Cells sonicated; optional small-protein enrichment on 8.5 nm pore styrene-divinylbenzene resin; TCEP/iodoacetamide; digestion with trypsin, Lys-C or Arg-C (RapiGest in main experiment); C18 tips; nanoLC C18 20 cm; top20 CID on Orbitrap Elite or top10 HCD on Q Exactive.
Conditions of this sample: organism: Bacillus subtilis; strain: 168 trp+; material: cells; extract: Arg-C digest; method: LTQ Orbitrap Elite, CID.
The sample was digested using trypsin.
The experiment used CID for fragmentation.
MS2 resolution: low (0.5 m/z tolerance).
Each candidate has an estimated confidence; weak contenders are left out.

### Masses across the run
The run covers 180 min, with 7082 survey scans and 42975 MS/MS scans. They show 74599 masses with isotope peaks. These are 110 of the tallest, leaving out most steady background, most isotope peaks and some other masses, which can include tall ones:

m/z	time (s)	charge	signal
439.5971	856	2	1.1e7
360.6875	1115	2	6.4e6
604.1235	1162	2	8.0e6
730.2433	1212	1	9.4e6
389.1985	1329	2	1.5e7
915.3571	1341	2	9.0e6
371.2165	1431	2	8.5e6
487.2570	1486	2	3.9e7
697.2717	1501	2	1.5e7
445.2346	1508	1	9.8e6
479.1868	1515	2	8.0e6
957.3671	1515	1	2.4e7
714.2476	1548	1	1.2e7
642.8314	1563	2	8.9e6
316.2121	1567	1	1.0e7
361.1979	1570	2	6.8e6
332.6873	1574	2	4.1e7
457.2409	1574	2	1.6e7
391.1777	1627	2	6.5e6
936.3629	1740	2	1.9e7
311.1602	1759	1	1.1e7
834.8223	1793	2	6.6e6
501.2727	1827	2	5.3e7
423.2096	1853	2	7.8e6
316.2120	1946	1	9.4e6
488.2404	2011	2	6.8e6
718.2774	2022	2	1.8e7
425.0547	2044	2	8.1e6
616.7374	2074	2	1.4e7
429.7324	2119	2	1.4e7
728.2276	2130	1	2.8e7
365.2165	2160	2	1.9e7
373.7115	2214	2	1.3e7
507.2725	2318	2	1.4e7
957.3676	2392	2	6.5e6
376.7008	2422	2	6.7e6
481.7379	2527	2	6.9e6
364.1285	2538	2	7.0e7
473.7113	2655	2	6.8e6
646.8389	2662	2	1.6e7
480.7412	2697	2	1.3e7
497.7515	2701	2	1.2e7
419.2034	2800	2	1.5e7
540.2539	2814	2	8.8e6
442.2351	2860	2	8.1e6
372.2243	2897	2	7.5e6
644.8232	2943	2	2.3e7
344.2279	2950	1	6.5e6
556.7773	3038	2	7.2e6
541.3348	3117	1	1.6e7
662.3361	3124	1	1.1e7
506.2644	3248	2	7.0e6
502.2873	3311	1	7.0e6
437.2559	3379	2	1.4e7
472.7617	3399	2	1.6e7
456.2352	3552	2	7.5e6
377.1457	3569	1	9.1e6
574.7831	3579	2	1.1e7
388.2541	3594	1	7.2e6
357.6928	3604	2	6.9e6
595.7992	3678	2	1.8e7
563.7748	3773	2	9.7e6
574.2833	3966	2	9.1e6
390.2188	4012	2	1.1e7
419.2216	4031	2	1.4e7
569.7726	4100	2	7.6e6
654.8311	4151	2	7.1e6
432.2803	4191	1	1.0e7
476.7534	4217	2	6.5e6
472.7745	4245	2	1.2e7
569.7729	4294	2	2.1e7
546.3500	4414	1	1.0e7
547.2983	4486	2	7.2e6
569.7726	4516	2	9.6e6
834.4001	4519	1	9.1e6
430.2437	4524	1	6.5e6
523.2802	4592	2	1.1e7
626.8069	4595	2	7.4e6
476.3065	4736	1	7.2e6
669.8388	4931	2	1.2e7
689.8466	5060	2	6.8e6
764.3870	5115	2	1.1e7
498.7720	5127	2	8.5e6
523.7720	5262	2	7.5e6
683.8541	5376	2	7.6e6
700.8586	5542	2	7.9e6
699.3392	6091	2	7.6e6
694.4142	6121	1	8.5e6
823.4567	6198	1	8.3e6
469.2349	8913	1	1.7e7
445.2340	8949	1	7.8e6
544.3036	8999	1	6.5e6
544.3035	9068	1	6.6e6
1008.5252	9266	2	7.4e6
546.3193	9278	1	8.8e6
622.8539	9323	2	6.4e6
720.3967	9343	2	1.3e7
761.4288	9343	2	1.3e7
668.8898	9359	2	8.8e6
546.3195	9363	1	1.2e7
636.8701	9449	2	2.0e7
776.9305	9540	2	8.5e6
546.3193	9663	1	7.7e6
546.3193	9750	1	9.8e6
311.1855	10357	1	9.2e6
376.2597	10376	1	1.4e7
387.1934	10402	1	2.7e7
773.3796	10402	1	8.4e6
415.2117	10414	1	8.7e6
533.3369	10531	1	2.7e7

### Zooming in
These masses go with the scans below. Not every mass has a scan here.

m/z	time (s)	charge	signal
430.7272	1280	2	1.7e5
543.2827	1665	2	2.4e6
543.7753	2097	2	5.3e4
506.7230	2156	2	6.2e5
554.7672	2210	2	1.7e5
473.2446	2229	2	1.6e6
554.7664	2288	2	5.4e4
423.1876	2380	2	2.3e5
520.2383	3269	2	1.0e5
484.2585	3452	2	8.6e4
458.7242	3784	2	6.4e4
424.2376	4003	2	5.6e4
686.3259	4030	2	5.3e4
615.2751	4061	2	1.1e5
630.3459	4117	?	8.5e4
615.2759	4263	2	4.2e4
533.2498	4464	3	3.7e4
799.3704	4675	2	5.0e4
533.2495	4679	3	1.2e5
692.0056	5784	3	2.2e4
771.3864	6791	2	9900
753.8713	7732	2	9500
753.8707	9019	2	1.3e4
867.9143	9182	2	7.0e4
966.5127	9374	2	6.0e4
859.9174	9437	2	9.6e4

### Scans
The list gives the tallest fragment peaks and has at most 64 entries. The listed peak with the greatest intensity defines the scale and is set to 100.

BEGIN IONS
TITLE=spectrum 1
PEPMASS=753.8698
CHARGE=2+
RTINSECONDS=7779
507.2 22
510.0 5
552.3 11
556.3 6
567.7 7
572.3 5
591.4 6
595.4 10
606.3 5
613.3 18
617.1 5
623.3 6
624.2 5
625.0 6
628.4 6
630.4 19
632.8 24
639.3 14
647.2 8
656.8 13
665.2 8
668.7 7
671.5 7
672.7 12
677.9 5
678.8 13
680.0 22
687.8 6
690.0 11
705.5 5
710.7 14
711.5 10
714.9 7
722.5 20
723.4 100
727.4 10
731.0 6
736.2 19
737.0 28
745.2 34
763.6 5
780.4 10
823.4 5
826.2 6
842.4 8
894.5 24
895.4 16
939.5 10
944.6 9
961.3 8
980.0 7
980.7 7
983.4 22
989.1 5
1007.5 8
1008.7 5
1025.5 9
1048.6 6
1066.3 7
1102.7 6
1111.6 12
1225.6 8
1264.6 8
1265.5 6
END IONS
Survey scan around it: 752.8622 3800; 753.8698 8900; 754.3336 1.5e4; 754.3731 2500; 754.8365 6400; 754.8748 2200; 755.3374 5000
ID: LEGSLLNDIEEM(+15.99)K
Probability: 0.99
What each peak is: y4 at 552.3 | b6-H2O or y10-H2O++ at 595.4 | b6 at 613.3 | y11++ at 632.8 | y5-H2O at 647.2 | y5 at 665.2 | b7 at 727.4 | p-H2O++ at 745.2 | y6 at 780.4 | b8 at 842.4 | y7 at 894.5 | y7 isotope at 895.4 | y8 at 1007.5 | y8 isotope at 1008.7 | y9-H2O at 1102.7 | y11 at 1264.6 | y11 isotope at 1265.5

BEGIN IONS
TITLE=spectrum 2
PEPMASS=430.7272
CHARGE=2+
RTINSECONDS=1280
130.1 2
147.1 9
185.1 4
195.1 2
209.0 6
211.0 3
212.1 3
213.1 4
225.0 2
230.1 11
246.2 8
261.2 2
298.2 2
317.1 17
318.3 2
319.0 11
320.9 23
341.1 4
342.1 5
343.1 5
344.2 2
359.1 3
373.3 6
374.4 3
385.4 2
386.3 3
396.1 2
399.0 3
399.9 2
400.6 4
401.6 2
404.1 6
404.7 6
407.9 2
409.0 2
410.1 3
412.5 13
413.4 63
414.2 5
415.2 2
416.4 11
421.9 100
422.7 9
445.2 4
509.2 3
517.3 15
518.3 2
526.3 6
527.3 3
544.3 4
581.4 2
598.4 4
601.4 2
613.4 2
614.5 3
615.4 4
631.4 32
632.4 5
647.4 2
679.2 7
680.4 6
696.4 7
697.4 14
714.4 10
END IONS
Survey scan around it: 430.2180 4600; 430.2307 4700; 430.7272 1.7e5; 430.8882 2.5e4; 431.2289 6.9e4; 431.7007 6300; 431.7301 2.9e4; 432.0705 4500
ID: DNNTVAVK
Probability: 0.99
What each peak is: y1 at 147.1 | b2-NH3 at 213.1 | b2 at 230.1 | y2 at 246.2 | y3 at 317.1 | b3 at 344.2 | y4 at 416.4 | p-H2O++ at 421.9 | b4 at 445.2 | y5 at 517.3 | y5 isotope at 518.3 | b5-H2O at 526.3 | b5 at 544.3 | y6-H2O at 613.4 | b6 at 615.4 | y6 at 631.4 | y6 isotope at 632.4 | b7-NH3 at 697.4 | b7 at 714.4

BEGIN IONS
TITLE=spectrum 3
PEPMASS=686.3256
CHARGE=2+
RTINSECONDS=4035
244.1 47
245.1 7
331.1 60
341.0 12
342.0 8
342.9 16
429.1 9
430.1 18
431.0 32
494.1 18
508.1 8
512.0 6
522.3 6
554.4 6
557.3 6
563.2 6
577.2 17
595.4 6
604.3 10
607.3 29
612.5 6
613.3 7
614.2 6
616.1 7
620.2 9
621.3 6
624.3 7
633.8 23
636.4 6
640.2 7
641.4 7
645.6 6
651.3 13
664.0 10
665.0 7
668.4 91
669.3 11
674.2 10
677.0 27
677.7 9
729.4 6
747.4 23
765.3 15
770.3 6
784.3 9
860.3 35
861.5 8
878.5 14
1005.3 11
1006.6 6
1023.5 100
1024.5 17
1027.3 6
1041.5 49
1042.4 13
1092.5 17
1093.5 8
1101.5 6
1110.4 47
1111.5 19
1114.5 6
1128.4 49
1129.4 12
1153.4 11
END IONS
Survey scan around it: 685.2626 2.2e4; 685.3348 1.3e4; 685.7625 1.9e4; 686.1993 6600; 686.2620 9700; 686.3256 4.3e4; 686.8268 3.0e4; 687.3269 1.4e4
ID: EQKTDYLYSPQ
Probability: 0.99
What each peak is: y2 at 244.1 | y3 at 331.1 | y4 at 494.1 | y5 at 607.3 | b6 at 765.3 | y6 at 770.3 | b7-H2O at 860.3 | b7 at 878.5 | b8-H2O at 1023.5 | b8-H2O isotope at 1024.5 | b8 at 1041.5 | b8 isotope at 1042.4 | b9-H2O at 1110.4 | b9-H2O isotope at 1111.5 | y9 at 1114.5 | b9 at 1128.4 | b9 isotope at 1129.4

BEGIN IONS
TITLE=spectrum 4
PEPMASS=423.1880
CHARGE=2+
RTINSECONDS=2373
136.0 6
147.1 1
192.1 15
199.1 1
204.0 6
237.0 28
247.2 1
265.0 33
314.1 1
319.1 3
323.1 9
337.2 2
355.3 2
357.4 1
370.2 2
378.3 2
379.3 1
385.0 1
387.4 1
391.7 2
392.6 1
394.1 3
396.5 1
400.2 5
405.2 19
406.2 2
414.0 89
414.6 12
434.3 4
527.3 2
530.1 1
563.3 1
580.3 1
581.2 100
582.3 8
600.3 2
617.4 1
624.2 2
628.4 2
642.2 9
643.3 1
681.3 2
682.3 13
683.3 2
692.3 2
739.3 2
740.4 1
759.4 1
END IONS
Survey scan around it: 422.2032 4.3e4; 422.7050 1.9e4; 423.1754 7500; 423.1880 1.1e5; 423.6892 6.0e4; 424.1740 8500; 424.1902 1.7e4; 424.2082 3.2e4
ID: YTFDDGK
Probability: 0.99
What each peak is: y2 at 204.0 | a2 at 237.0 | b2 at 265.0 | y3 at 319.1 | b3-H2O at 394.1 | p-H2O++ at 414.0 | y4 at 434.3 | b4 at 527.3 | y5 at 581.2 | y5 isotope at 582.3 | b5 at 642.2 | b5 isotope at 643.3 | y6 at 682.3 | y6 isotope at 683.3

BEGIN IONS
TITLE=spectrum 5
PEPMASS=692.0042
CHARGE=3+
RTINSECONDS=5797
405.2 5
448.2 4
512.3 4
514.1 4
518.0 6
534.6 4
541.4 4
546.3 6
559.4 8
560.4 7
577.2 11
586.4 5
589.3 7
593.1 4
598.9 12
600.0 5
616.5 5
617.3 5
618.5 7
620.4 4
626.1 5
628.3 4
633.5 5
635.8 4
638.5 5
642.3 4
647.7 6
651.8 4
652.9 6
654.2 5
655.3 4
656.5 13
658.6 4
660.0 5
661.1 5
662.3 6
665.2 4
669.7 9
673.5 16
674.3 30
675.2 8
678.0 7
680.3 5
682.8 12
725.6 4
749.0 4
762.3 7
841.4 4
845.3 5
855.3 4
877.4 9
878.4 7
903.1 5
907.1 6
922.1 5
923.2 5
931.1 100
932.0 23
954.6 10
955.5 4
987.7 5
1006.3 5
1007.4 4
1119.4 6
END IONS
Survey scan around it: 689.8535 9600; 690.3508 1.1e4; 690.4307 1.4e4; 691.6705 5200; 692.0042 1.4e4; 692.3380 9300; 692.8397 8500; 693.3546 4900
ID: VLGDNDKVLLEDNAEGEDK via the M+1 peak
Probability: 0.99
What each peak is: y4 at 448.2 | y5 at 577.2 | b11++ at 598.9 | b12++ at 656.5 | y7 at 762.3 | b8 at 841.4 | y8 at 877.4 | y8 isotope at 878.4 | y17++ at 931.1 | b9 at 954.6 | b9 isotope at 955.5 | y9 at 1006.3 | y10 at 1119.4

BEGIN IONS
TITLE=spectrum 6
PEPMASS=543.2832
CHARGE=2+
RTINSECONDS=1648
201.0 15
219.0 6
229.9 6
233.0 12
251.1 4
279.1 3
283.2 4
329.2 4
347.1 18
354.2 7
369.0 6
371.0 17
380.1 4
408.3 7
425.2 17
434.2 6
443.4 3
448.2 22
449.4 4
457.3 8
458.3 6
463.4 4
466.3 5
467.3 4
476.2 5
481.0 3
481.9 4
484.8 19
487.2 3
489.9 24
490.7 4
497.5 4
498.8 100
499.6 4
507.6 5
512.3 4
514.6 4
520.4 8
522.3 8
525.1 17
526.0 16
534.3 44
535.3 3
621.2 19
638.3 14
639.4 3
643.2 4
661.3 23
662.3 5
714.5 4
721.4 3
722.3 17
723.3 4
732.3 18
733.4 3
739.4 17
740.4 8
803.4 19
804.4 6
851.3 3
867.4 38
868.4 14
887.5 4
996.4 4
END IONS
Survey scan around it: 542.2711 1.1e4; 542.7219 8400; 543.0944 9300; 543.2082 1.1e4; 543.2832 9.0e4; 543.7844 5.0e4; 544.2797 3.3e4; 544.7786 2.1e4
ID: GPQAANVTKEA
Probability: 0.99
What each peak is: y2-H2O at 201.0 | y2 at 219.0 | b3 at 283.2 | y3-H2O at 329.2 | y3 at 347.1 | b4 at 354.2 | b5 at 425.2 | y4 at 448.2 | y4 isotope at 449.4 | y9++ at 466.3 | b10++ at 498.8 | b6-NH3 at 522.3 | p-H2O++ at 534.3 | b7-NH3 at 621.2 | b7 at 638.3 | b7 isotope at 639.4 | y6-H2O at 643.2 | y6 at 661.3 | y6 isotope at 662.3 | b8-H2O at 721.4 | b8-NH3 at 722.3 | b8-NH3 isotope at 723.3 | y7 at 732.3 | y7 isotope at 733.4 | b8 at 739.4 | b8 isotope at 740.4 | y8 at 803.4 | y8 isotope at 804.4 | b9 at 867.4 | b9 isotope at 868.4 | b10 at 996.4

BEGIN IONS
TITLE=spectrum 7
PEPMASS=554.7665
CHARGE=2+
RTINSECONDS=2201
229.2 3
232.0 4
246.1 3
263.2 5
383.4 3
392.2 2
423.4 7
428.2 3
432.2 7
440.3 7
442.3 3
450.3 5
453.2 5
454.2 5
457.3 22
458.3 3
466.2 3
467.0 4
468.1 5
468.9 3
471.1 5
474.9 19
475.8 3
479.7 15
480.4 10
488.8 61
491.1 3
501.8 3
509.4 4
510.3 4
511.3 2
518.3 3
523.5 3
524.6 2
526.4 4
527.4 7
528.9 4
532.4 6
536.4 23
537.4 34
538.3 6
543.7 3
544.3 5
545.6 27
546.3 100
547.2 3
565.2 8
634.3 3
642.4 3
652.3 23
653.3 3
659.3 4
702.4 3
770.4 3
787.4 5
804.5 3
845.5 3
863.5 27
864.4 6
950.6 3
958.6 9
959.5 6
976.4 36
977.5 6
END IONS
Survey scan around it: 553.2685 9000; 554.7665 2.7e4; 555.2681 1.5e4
ID: TGYKDSPNLN
Probability: 0.99
What each peak is: y2-NH3 at 229.2 | y2 at 246.1 | b4-H2O at 432.2 | y4-NH3 at 440.3 | b4 at 450.3 | y4 at 457.3 | y4 isotope at 458.3 | b9++ at 488.8 | y5 at 544.3 | p-H2O++ at 545.6 | b5 at 565.2 | b6-H2O at 634.3 | b6 at 652.3 | b6 isotope at 653.3 | y6 at 659.3 | y7-NH3 at 770.4 | y7 at 787.4 | b8 at 863.5 | b8 isotope at 864.4 | y8 at 950.6 | b9-H2O at 958.6 | b9 at 976.4 | b9 isotope at 977.5

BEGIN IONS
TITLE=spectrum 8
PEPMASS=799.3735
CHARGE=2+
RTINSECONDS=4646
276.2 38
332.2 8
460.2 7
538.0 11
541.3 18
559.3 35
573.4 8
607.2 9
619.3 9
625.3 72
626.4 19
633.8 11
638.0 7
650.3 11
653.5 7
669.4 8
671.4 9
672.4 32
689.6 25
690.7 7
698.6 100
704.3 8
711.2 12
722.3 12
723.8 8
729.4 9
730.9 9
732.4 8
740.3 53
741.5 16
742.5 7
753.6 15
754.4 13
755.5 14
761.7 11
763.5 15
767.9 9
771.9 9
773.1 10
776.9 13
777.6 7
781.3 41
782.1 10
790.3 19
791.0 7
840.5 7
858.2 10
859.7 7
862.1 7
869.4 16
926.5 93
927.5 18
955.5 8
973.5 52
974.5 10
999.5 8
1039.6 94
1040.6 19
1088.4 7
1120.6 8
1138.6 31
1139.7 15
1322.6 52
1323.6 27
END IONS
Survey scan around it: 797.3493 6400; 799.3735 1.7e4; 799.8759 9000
ID: SDEKVLGEDFSDTR
Probability: 0.99
What each peak is: y2 at 276.2 | b3 at 332.2 | b5-H2O at 541.3 | b5 at 559.3 | y5-H2O at 607.2 | y5 at 625.3 | y5 isotope at 626.4 | y11++ at 633.8 | b6 at 672.4 | y12-H2O++ at 689.6 | y12++ at 698.6 | b7 at 729.4 | y6 at 740.3 | y6 isotope at 741.5 | p-H2O++ at 790.3 | b8-H2O at 840.5 | y7 at 869.4 | y8 at 926.5 | y8 isotope at 927.5 | b9-H2O at 955.5 | b9 at 973.5 | b9 isotope at 974.5 | y9 at 1039.6 | y9 isotope at 1040.6 | y10 at 1138.6 | y10 isotope at 1139.7 | b12 at 1322.6 | b12 isotope at 1323.6

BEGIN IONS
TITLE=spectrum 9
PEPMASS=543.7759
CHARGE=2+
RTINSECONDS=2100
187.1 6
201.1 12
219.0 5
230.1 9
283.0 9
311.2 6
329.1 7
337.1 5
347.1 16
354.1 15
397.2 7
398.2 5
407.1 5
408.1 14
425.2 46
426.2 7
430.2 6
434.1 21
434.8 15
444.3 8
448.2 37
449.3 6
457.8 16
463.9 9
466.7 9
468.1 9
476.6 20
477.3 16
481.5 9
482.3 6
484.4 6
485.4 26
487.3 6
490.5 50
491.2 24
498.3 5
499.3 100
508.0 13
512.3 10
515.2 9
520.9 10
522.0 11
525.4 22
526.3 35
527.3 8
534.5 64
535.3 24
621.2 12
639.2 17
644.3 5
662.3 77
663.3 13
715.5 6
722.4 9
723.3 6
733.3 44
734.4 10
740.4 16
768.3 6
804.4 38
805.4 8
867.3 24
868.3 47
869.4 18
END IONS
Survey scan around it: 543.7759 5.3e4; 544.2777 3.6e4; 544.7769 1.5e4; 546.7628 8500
Against scan 6, the neutral mass is about 0.99 Da heavier. The peaks in common include scan 6's b3, b4, b5, b10++, y2, y3, y4 and y9++.
ID: GPQAAN(+0.98)VTKEA
Probability: 0.95
What each peak is: y2-H2O at 201.1 | y2 at 219.0 | b3 at 283.0 | y3-H2O at 329.1 | b4-NH3 at 337.1 | y3 at 347.1 | b4 at 354.1 | a5 at 397.2 | b5-H2O at 407.1 | b5-NH3 at 408.1 | b5 at 425.2 | b5 isotope at 426.2 | y4-H2O at 430.2 | b9++ at 434.8 | y4 at 448.2 | y4 isotope at 449.3 | y9++ at 466.7 | b10++ at 499.3 | y10++ at 515.2 | p-H2O++ at 534.5 | b7-H2O at 621.2 | b7 at 639.2 | y6-H2O at 644.3 | y6 at 662.3 | y6 isotope at 663.3 | b8-H2O at 722.4 | y7 at 733.3 | y7 isotope at 734.4 | b8 at 740.4 | y8 at 804.4 | y8 isotope at 805.4 | b9 at 868.3 | b9 isotope at 869.4

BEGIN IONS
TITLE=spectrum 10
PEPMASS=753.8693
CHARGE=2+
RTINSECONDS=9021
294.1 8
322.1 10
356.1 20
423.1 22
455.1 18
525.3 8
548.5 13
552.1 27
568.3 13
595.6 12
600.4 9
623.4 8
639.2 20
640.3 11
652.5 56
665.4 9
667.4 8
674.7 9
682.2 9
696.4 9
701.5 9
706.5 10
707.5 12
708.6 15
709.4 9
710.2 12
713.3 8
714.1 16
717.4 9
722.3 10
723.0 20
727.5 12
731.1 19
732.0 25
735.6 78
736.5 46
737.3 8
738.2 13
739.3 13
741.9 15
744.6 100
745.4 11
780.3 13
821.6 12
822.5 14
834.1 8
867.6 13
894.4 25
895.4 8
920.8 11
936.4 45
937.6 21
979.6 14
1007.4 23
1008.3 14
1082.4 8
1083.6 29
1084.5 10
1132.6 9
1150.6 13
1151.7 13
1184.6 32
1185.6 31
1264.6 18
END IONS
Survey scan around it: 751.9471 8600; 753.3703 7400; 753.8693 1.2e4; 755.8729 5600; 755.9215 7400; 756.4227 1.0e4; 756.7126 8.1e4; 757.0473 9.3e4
Same precursor as scan 1, but 21 min later. The peaks in common include that scan's b7, y4, y6, y7, y8 and y11.
ID: LEGSLLNDIEEM(+15.99)K
Probability: 0.99
What each peak is: y2 at 294.1 | y3 at 423.1 | y4 at 552.1 | b7-H2O at 709.4 | b7 at 727.5 | p-H2O++ at 744.6 | y6 at 780.3 | y7 at 894.4 | y7 isotope at 895.4 | y8 at 1007.4 | y8 isotope at 1008.3 | y11 at 1264.6

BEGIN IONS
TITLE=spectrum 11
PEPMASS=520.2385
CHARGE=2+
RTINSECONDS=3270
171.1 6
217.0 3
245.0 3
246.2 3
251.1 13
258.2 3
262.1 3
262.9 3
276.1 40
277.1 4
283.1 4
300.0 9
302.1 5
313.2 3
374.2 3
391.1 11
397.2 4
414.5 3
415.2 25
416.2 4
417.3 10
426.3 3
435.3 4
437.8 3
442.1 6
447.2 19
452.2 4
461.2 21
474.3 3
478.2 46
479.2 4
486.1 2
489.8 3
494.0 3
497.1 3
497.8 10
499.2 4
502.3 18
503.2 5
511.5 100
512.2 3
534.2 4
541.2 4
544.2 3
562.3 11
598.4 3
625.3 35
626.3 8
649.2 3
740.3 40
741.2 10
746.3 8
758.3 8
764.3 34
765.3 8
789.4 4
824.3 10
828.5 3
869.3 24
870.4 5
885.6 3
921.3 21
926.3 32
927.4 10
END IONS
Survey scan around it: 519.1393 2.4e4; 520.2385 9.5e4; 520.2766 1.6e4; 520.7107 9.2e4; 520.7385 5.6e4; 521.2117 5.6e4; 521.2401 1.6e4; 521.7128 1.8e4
Compared with scan 8, this peptide measures about 558.27 Da lighter. Recurring here: scan 8's y2, y5, y6, y7 and y8. Moved by the same mass: that scan's b7 to 171.1 (b2 here), b9 to 415.2 (b4 here), b12 to 764.3 (b7 here).
ID: LGEDFSDTR
Probability: 0.99
What each peak is: b2 at 171.1 | y2-H2O at 258.2 | y2 at 276.1 | b3 at 300.0 | y5++ at 313.2 | y3-NH3 at 374.2 | y3 at 391.1 | b4-H2O at 397.2 | b4 at 415.2 | b4 isotope at 416.2 | y7++ at 435.3 | y4-NH3 at 461.2 | y4 at 478.2 | y4 isotope at 479.2 | p-H2O++ at 511.5 | a5 at 534.2 | b5-H2O at 544.2 | b5 at 562.3 | y5 at 625.3 | y5 isotope at 626.3 | b6 at 649.2 | y6 at 740.3 | y6 isotope at 741.2 | b7-H2O at 746.3 | b7 at 764.3 | b7 isotope at 765.3 | y7 at 869.3 | y7 isotope at 870.4 | y8 at 926.3 | y8 isotope at 927.4

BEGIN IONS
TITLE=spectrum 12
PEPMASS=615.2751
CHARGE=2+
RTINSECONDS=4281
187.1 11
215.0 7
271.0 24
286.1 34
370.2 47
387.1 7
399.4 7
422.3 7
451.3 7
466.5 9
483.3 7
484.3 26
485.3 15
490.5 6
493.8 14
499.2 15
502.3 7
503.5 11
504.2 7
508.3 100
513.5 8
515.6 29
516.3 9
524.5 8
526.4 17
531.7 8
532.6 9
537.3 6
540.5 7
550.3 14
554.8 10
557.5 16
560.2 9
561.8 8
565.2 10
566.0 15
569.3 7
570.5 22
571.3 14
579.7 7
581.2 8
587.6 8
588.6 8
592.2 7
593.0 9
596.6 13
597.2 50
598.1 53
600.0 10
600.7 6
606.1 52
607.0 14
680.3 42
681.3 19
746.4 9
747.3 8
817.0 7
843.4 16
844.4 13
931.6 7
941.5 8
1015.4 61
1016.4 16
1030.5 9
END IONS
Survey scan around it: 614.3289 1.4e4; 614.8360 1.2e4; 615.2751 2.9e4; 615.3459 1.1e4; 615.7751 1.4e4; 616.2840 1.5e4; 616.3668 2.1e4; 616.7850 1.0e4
ID: DVDGYDNYIR
Probability: 0.99
What each peak is: a2 at 187.1 | b2 at 215.0 | b4 at 387.1 | y6++ at 422.3 | y3 at 451.3 | y8++ at 508.3 | b5 at 550.3 | y4 at 565.2 | p-H2O++ at 606.1 | y5 at 680.3 | y5 isotope at 681.3 | y6 at 843.4 | y8 at 1015.4 | y8 isotope at 1016.4

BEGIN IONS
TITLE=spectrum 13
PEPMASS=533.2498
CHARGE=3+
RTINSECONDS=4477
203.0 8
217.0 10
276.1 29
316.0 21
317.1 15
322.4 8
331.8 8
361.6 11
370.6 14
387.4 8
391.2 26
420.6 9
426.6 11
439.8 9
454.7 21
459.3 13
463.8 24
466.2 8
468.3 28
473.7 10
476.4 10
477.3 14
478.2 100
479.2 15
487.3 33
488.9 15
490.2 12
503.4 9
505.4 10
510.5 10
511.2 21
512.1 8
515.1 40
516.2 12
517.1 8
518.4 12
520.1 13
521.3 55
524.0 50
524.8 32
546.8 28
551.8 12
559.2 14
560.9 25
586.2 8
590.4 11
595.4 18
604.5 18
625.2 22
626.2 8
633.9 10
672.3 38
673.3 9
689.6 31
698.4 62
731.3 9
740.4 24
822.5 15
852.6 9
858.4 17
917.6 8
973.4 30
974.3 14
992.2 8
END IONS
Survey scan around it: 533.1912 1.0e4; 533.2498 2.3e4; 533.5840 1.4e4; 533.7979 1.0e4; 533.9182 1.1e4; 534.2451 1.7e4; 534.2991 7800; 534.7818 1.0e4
Same neutral mass as scan 8, in a different charge state, but 3 min earlier. The peaks in common include that scan's b5, b6, b9, y2, y6, y11++ and y12++.
ID: SDEKVLGEDFSDTR
Probability: 0.99
What each peak is: b2 at 203.0 | y2 at 276.1 | y6++ at 370.6 | y3 at 391.2 | y8++ at 463.8 | y12+++ at 466.2 | y4 at 478.2 | y4 isotope at 479.2 | b9++ at 487.3 | y9++ at 520.1 | b10-H2O++ at 551.8 | b5 at 559.2 | b10++ or y10-H2O++ at 560.9 | b11-H2O++ at 595.4 | b11++ at 604.5 | y11++ at 633.9 | b6 at 672.3 | b6 isotope at 673.3 | y12++ at 698.4 | y6 at 740.4 | b8 at 858.4 | b9 at 973.4 | b9 isotope at 974.3

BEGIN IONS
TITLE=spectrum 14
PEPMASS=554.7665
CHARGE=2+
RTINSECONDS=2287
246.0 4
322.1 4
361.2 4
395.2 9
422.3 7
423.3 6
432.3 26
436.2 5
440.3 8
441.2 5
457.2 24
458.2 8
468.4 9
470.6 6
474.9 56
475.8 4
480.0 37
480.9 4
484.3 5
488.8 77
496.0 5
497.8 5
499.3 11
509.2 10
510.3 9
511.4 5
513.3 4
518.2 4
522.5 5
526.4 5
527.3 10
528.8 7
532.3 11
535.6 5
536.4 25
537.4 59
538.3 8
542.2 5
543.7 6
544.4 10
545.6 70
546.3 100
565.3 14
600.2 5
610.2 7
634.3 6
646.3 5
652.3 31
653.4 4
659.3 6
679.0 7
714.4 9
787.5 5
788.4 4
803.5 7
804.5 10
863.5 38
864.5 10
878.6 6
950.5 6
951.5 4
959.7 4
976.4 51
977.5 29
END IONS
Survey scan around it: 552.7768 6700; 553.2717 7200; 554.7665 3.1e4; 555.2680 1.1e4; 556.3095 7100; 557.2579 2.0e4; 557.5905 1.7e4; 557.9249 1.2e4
The same precursor as scan 7. Recurring here: scan 7's b9, b9++, y2, y4, y5, y6, y7 and y8.
ID: TGYKDSPNLN
Probability: 0.99
What each peak is: y2 at 246.0 | b3 at 322.1 | a4 at 422.3 | b4-H2O at 432.3 | y4-NH3 at 440.3 | y4 at 457.2 | y4 isotope at 458.2 | b9++ at 488.8 | y5-H2O at 526.4 | y5-NH3 at 527.3 | y5 at 544.4 | p-H2O++ at 545.6 | b5 at 565.3 | b6-H2O at 634.3 | b6 at 652.3 | b6 isotope at 653.4 | y6 at 659.3 | y7 at 787.5 | b8 at 863.5 | b8 isotope at 864.5 | y8 at 950.5 | b9 at 976.4 | b9 isotope at 977.5

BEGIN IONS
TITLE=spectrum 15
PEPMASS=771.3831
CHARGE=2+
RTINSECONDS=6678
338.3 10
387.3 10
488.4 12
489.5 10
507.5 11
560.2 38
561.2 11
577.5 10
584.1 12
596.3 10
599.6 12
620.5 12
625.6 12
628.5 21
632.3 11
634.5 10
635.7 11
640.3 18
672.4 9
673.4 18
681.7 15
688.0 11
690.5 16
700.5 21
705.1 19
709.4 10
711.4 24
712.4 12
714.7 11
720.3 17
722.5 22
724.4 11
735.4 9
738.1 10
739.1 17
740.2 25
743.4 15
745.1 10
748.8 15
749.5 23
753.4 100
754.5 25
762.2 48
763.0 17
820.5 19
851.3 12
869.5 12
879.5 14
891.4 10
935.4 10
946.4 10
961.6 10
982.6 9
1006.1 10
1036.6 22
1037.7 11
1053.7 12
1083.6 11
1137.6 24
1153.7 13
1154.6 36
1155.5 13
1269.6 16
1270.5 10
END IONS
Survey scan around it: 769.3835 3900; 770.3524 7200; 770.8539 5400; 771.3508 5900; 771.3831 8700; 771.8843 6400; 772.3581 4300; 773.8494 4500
ID: PSGYTTDFIASVQR
Probability: 0.99
What each peak is: b4-H2O at 387.3 | y5 at 560.2 | y5 isotope at 561.2 | y6 at 673.4 | p-H2O++ at 762.2 | y7 at 820.5 | b8-H2O at 851.3 | b8 at 869.5 | y8 at 935.4 | b9 at 982.6 | y9 at 1036.6 | y9 isotope at 1037.7 | b10 at 1053.7 | y10 at 1137.6

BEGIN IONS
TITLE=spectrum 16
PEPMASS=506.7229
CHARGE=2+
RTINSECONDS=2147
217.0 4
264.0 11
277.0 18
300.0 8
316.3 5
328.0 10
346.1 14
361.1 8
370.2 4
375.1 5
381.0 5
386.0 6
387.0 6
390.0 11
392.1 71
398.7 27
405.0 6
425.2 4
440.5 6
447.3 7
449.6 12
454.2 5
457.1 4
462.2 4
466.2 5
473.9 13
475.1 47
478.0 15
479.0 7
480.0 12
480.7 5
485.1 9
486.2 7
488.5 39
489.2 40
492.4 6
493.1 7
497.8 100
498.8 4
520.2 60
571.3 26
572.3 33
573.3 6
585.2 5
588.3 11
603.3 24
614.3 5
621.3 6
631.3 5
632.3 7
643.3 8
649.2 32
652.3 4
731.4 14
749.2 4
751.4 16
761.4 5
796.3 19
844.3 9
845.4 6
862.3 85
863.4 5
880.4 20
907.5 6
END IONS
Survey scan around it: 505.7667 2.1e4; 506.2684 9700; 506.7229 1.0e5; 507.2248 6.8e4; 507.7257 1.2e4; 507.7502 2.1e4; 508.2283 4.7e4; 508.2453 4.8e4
ID: ESFEQKMN
Probability: 0.99
What each peak is: b2 at 217.0 | y2 at 264.0 | b3-H2O at 346.1 | y3 at 392.1 | y6++ at 398.7 | b4-H2O at 475.1 | b4 at 493.1 | p-H2O++ at 497.8 | y4 at 520.2 | b5-H2O at 603.3 | b5 at 621.3 | y5-H2O at 631.3 | y5-NH3 at 632.3 | y5 at 649.2 | b6-H2O at 731.4 | b6 at 749.2 | y6 at 796.3 | b7-H2O at 862.3 | b7 at 880.4

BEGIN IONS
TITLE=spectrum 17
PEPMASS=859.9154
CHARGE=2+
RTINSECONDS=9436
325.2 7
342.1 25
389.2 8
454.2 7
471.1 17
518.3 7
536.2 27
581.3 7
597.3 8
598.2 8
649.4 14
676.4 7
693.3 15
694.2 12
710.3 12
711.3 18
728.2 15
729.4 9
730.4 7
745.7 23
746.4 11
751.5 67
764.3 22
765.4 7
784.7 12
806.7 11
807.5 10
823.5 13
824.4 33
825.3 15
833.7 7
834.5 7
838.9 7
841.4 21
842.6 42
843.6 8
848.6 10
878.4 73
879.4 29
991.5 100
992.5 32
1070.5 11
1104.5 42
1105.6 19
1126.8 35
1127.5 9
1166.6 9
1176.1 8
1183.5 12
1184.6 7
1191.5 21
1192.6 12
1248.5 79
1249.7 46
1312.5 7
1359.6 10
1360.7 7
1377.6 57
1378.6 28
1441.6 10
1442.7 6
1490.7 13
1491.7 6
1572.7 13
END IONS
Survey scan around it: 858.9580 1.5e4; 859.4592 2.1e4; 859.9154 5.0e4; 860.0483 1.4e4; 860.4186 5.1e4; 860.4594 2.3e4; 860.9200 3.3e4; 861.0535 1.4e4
ID: NNLEGSLLNDIEEMK
Probability: 0.99
What each peak is: b3-NH3 at 325.2 | b3 at 342.1 | y3-H2O at 389.2 | b4-NH3 at 454.2 | b4 at 471.1 | y4-H2O at 518.3 | y4 at 536.2 | b6-H2O at 597.3 | y5 at 649.4 | b7-H2O at 710.3 | b7-NH3 at 711.3 | b7 at 728.2 | b7 isotope at 729.4 | y6-H2O or y13++ at 746.4 | y6 at 764.3 | y6 isotope at 765.4 | b8-H2O at 823.5 | b8-NH3 at 824.4 | b8-NH3 isotope at 825.3 | b8 at 841.4 | y7 at 878.4 | y7 isotope at 879.4 | y8 at 991.5 | y8 isotope at 992.5 | b10 at 1070.5 | y9 at 1104.5 | y9 isotope at 1105.6 | b11-NH3 at 1166.6 | b11 at 1183.5 | b11 isotope at 1184.6 | y10 at 1191.5 | y10 isotope at 1192.6 | y11 at 1248.5 | y11 isotope at 1249.7 | b12 at 1312.5 | y12-H2O at 1359.6 | y12-H2O isotope at 1360.7 | y12 at 1377.6 | y12 isotope at 1378.6 | b13 at 1441.6 | b13 isotope at 1442.7 | y13 at 1490.7 | y13 isotope at 1491.7 | b14 at 1572.7

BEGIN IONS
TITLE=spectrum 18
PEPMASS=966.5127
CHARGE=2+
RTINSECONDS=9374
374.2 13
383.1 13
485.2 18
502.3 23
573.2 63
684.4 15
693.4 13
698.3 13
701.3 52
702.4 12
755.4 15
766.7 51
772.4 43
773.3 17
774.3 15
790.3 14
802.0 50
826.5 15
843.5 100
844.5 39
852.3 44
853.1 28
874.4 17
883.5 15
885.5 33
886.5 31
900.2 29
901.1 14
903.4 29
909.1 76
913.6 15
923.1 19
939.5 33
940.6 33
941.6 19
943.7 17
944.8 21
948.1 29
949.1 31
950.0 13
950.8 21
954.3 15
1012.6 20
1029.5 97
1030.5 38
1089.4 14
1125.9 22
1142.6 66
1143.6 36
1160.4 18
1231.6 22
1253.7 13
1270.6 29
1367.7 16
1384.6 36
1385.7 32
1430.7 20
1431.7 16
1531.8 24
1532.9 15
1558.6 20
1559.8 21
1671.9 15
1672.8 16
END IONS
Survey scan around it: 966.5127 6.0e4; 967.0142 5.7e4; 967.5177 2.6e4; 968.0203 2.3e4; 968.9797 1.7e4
ID: DLTAFNQLADAAKAQLNK
Probability: 0.99
What each peak is: y3 at 374.2 | b4-H2O at 383.1 | y4-NH3 at 485.2 | y4 at 502.3 | y5 at 573.2 | y6 at 701.3 | y6 isotope at 702.4 | y7-NH3 at 755.4 | y14++ at 766.7 | y7 at 772.4 | b7 at 790.3 | y15++ at 802.0 | y8 at 843.5 | y8 isotope at 844.5 | y16++ at 852.3 | b8 at 903.4 | y17++ at 909.1 | y10 at 1029.5 | y10 isotope at 1030.5 | b10 at 1089.4 | y11 at 1142.6 | y11 isotope at 1143.6 | b11 at 1160.4 | b12 at 1231.6 | y12 at 1270.6 | y13-NH3 at 1367.7 | y13 at 1384.6 | y13 isotope at 1385.7 | b14 at 1430.7 | b14 isotope at 1431.7 | y14 at 1531.8 | y14 isotope at 1532.9 | b15 at 1558.6 | b15 isotope at 1559.8 | b16 at 1671.9 | b16 isotope at 1672.8

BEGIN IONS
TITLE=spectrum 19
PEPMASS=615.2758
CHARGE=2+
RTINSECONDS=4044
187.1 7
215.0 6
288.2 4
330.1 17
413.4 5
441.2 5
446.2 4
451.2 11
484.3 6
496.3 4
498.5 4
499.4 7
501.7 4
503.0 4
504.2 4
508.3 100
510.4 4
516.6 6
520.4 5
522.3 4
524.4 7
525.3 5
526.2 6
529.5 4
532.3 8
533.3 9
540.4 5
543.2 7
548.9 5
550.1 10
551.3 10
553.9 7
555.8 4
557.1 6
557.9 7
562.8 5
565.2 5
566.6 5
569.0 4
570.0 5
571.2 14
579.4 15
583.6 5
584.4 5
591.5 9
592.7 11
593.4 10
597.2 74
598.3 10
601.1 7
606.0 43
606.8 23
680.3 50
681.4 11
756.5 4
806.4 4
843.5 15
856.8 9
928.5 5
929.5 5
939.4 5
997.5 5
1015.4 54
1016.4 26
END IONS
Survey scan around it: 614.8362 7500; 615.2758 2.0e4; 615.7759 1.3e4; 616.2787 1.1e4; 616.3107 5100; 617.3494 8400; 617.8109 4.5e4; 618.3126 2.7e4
Same precursor as scan 12, but 4 min earlier. The peaks in common include that scan's b2, b5, y3, y4, y5, y6, y8 and y8++.
ID: DVDGYDNYIR
Probability: 0.99
What each peak is: a2 at 187.1 | b2 at 215.0 | y2 at 288.2 | b3 at 330.1 | y3 at 451.2 | y8++ at 508.3 | b5-H2O at 532.3 | b5 at 550.1 | y9++ at 557.9 | y4 at 565.2 | p-H2O++ at 606.0 | y5 at 680.3 | y5 isotope at 681.4 | y6 at 843.5 | y8-H2O at 997.5 | y8 at 1015.4 | y8 isotope at 1016.4

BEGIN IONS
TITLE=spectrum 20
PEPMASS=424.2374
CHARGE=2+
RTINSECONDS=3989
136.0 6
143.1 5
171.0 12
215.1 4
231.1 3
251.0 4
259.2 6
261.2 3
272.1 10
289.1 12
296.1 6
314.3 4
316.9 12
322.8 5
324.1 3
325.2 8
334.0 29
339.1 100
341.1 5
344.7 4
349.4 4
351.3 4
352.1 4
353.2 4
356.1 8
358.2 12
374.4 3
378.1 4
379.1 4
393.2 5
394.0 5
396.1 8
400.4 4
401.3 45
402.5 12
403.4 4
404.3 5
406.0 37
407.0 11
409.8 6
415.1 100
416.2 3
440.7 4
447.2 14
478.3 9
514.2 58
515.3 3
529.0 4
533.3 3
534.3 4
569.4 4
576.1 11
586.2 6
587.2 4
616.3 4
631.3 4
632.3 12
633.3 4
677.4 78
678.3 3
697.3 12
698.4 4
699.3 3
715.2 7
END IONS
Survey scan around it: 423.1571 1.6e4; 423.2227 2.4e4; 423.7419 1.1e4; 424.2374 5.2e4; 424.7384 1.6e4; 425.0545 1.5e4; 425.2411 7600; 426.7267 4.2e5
ID: GLYIEPR
Probability: 0.98
What each peak is: imm Y at 136.0 | a2 at 143.1 | b2 at 171.0 | y2 at 272.1 | b3 at 334.0 | y5++ at 339.1 | y3 at 401.3 | y3 isotope at 402.5 | p-H2O++ at 415.1 | b4 at 447.2 | y4 at 514.2 | y4 isotope at 515.3 | b5 at 576.1 | y5 at 677.4 | y5 isotope at 678.3

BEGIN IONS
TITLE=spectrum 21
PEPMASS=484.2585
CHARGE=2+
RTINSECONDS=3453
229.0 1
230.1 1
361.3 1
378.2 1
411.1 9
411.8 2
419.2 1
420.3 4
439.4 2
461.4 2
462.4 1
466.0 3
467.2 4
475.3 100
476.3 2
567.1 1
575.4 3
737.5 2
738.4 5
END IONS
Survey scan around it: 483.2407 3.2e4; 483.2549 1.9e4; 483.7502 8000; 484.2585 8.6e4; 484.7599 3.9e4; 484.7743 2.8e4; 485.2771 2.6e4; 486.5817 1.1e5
ID: AGTYN(+0.98)VTLK
Probability: 0.85
What each peak is: y7-H2O++ at 411.1 | y7++ at 420.3 | p-H2O++ at 475.3 | y5 at 575.4 | y6 at 738.4

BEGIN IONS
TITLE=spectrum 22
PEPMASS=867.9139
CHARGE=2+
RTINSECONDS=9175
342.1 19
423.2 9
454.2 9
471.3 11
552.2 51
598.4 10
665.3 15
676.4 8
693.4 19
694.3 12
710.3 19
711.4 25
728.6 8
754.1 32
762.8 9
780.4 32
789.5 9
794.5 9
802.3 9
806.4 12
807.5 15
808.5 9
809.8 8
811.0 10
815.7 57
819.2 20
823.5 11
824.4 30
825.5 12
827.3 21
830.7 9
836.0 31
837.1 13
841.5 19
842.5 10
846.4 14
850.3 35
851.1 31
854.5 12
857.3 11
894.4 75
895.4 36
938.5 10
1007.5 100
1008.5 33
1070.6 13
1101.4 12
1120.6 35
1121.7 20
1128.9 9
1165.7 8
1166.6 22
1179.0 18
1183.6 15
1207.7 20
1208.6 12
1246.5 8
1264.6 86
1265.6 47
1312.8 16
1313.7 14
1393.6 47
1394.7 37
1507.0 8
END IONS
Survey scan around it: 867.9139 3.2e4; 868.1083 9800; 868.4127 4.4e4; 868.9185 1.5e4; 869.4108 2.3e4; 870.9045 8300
Against scan 17, this peptide measures about 16.00 Da heavier. The peaks in common include that scan's b3, b4, b8, b10, b11 and b12. Moved by the same mass: that scan's y4 to 552.2, y5 to 665.3, y6 to 780.4, y7 to 894.4, y8 to 1007.5.
ID: NNLEGSLLNDIEEM(+15.99)K
Probability: 0.99
What each peak is: b3 at 342.1 | y3 at 423.2 | b4-NH3 at 454.2 | b4 at 471.3 | y4 at 552.2 | b6-NH3 at 598.4 | y5 at 665.3 | b7-H2O at 710.3 | b7-NH3 at 711.4 | y13++ at 754.1 | y6 at 780.4 | y14++ at 811.0 | b8-H2O at 823.5 | b8-NH3 at 824.4 | b8-NH3 isotope at 825.5 | b8 at 841.5 | b8 isotope at 842.5 | y7 at 894.4 | y7 isotope at 895.4 | b9-NH3 at 938.5 | y8 at 1007.5 | y8 isotope at 1008.5 | b10 at 1070.6 | y9 at 1120.6 | y9 isotope at 1121.7 | b11-H2O at 1165.7 | b11-NH3 at 1166.6 | b11 at 1183.6 | y10 at 1207.7 | y10 isotope at 1208.6 | y11 at 1264.6 | y11 isotope at 1265.6 | b12 at 1312.8 | b12 isotope at 1313.7 | y12 at 1393.6 | y12 isotope at 1394.7

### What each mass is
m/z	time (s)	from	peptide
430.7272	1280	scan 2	DNNTVAVK
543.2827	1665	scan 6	GPQAANVTKEA
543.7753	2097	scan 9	GPQAAN(+0.98)VTKEA
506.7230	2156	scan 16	ESFEQKMN
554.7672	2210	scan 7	TGYKDSPNLN
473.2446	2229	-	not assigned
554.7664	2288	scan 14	TGYKDSPNLN
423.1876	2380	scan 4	YTFDDGK
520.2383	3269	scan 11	LGEDFSDTR
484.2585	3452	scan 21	AGTYN(+0.98)VTLK
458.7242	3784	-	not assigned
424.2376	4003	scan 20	GLYIEPR
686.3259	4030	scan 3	EQKTDYLYSPQ
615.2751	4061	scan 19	DVDGYDNYIR
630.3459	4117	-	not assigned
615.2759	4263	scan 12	DVDGYDNYIR
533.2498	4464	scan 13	SDEKVLGEDFSDTR
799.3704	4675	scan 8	SDEKVLGEDFSDTR
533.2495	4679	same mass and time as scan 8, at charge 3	SDEKVLGEDFSDTR
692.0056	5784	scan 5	VLGDNDKVLLEDNAEGEDK via the M+1 peak
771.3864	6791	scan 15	PSGYTTDFIASVQR
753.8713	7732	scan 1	LEGSLLNDIEEM(+15.99)K
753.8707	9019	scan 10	LEGSLLNDIEEM(+15.99)K
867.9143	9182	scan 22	NNLEGSLLNDIEEM(+15.99)K
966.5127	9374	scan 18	DLTAFNQLADAAKAQLNK
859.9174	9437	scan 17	NNLEGSLLNDIEEMK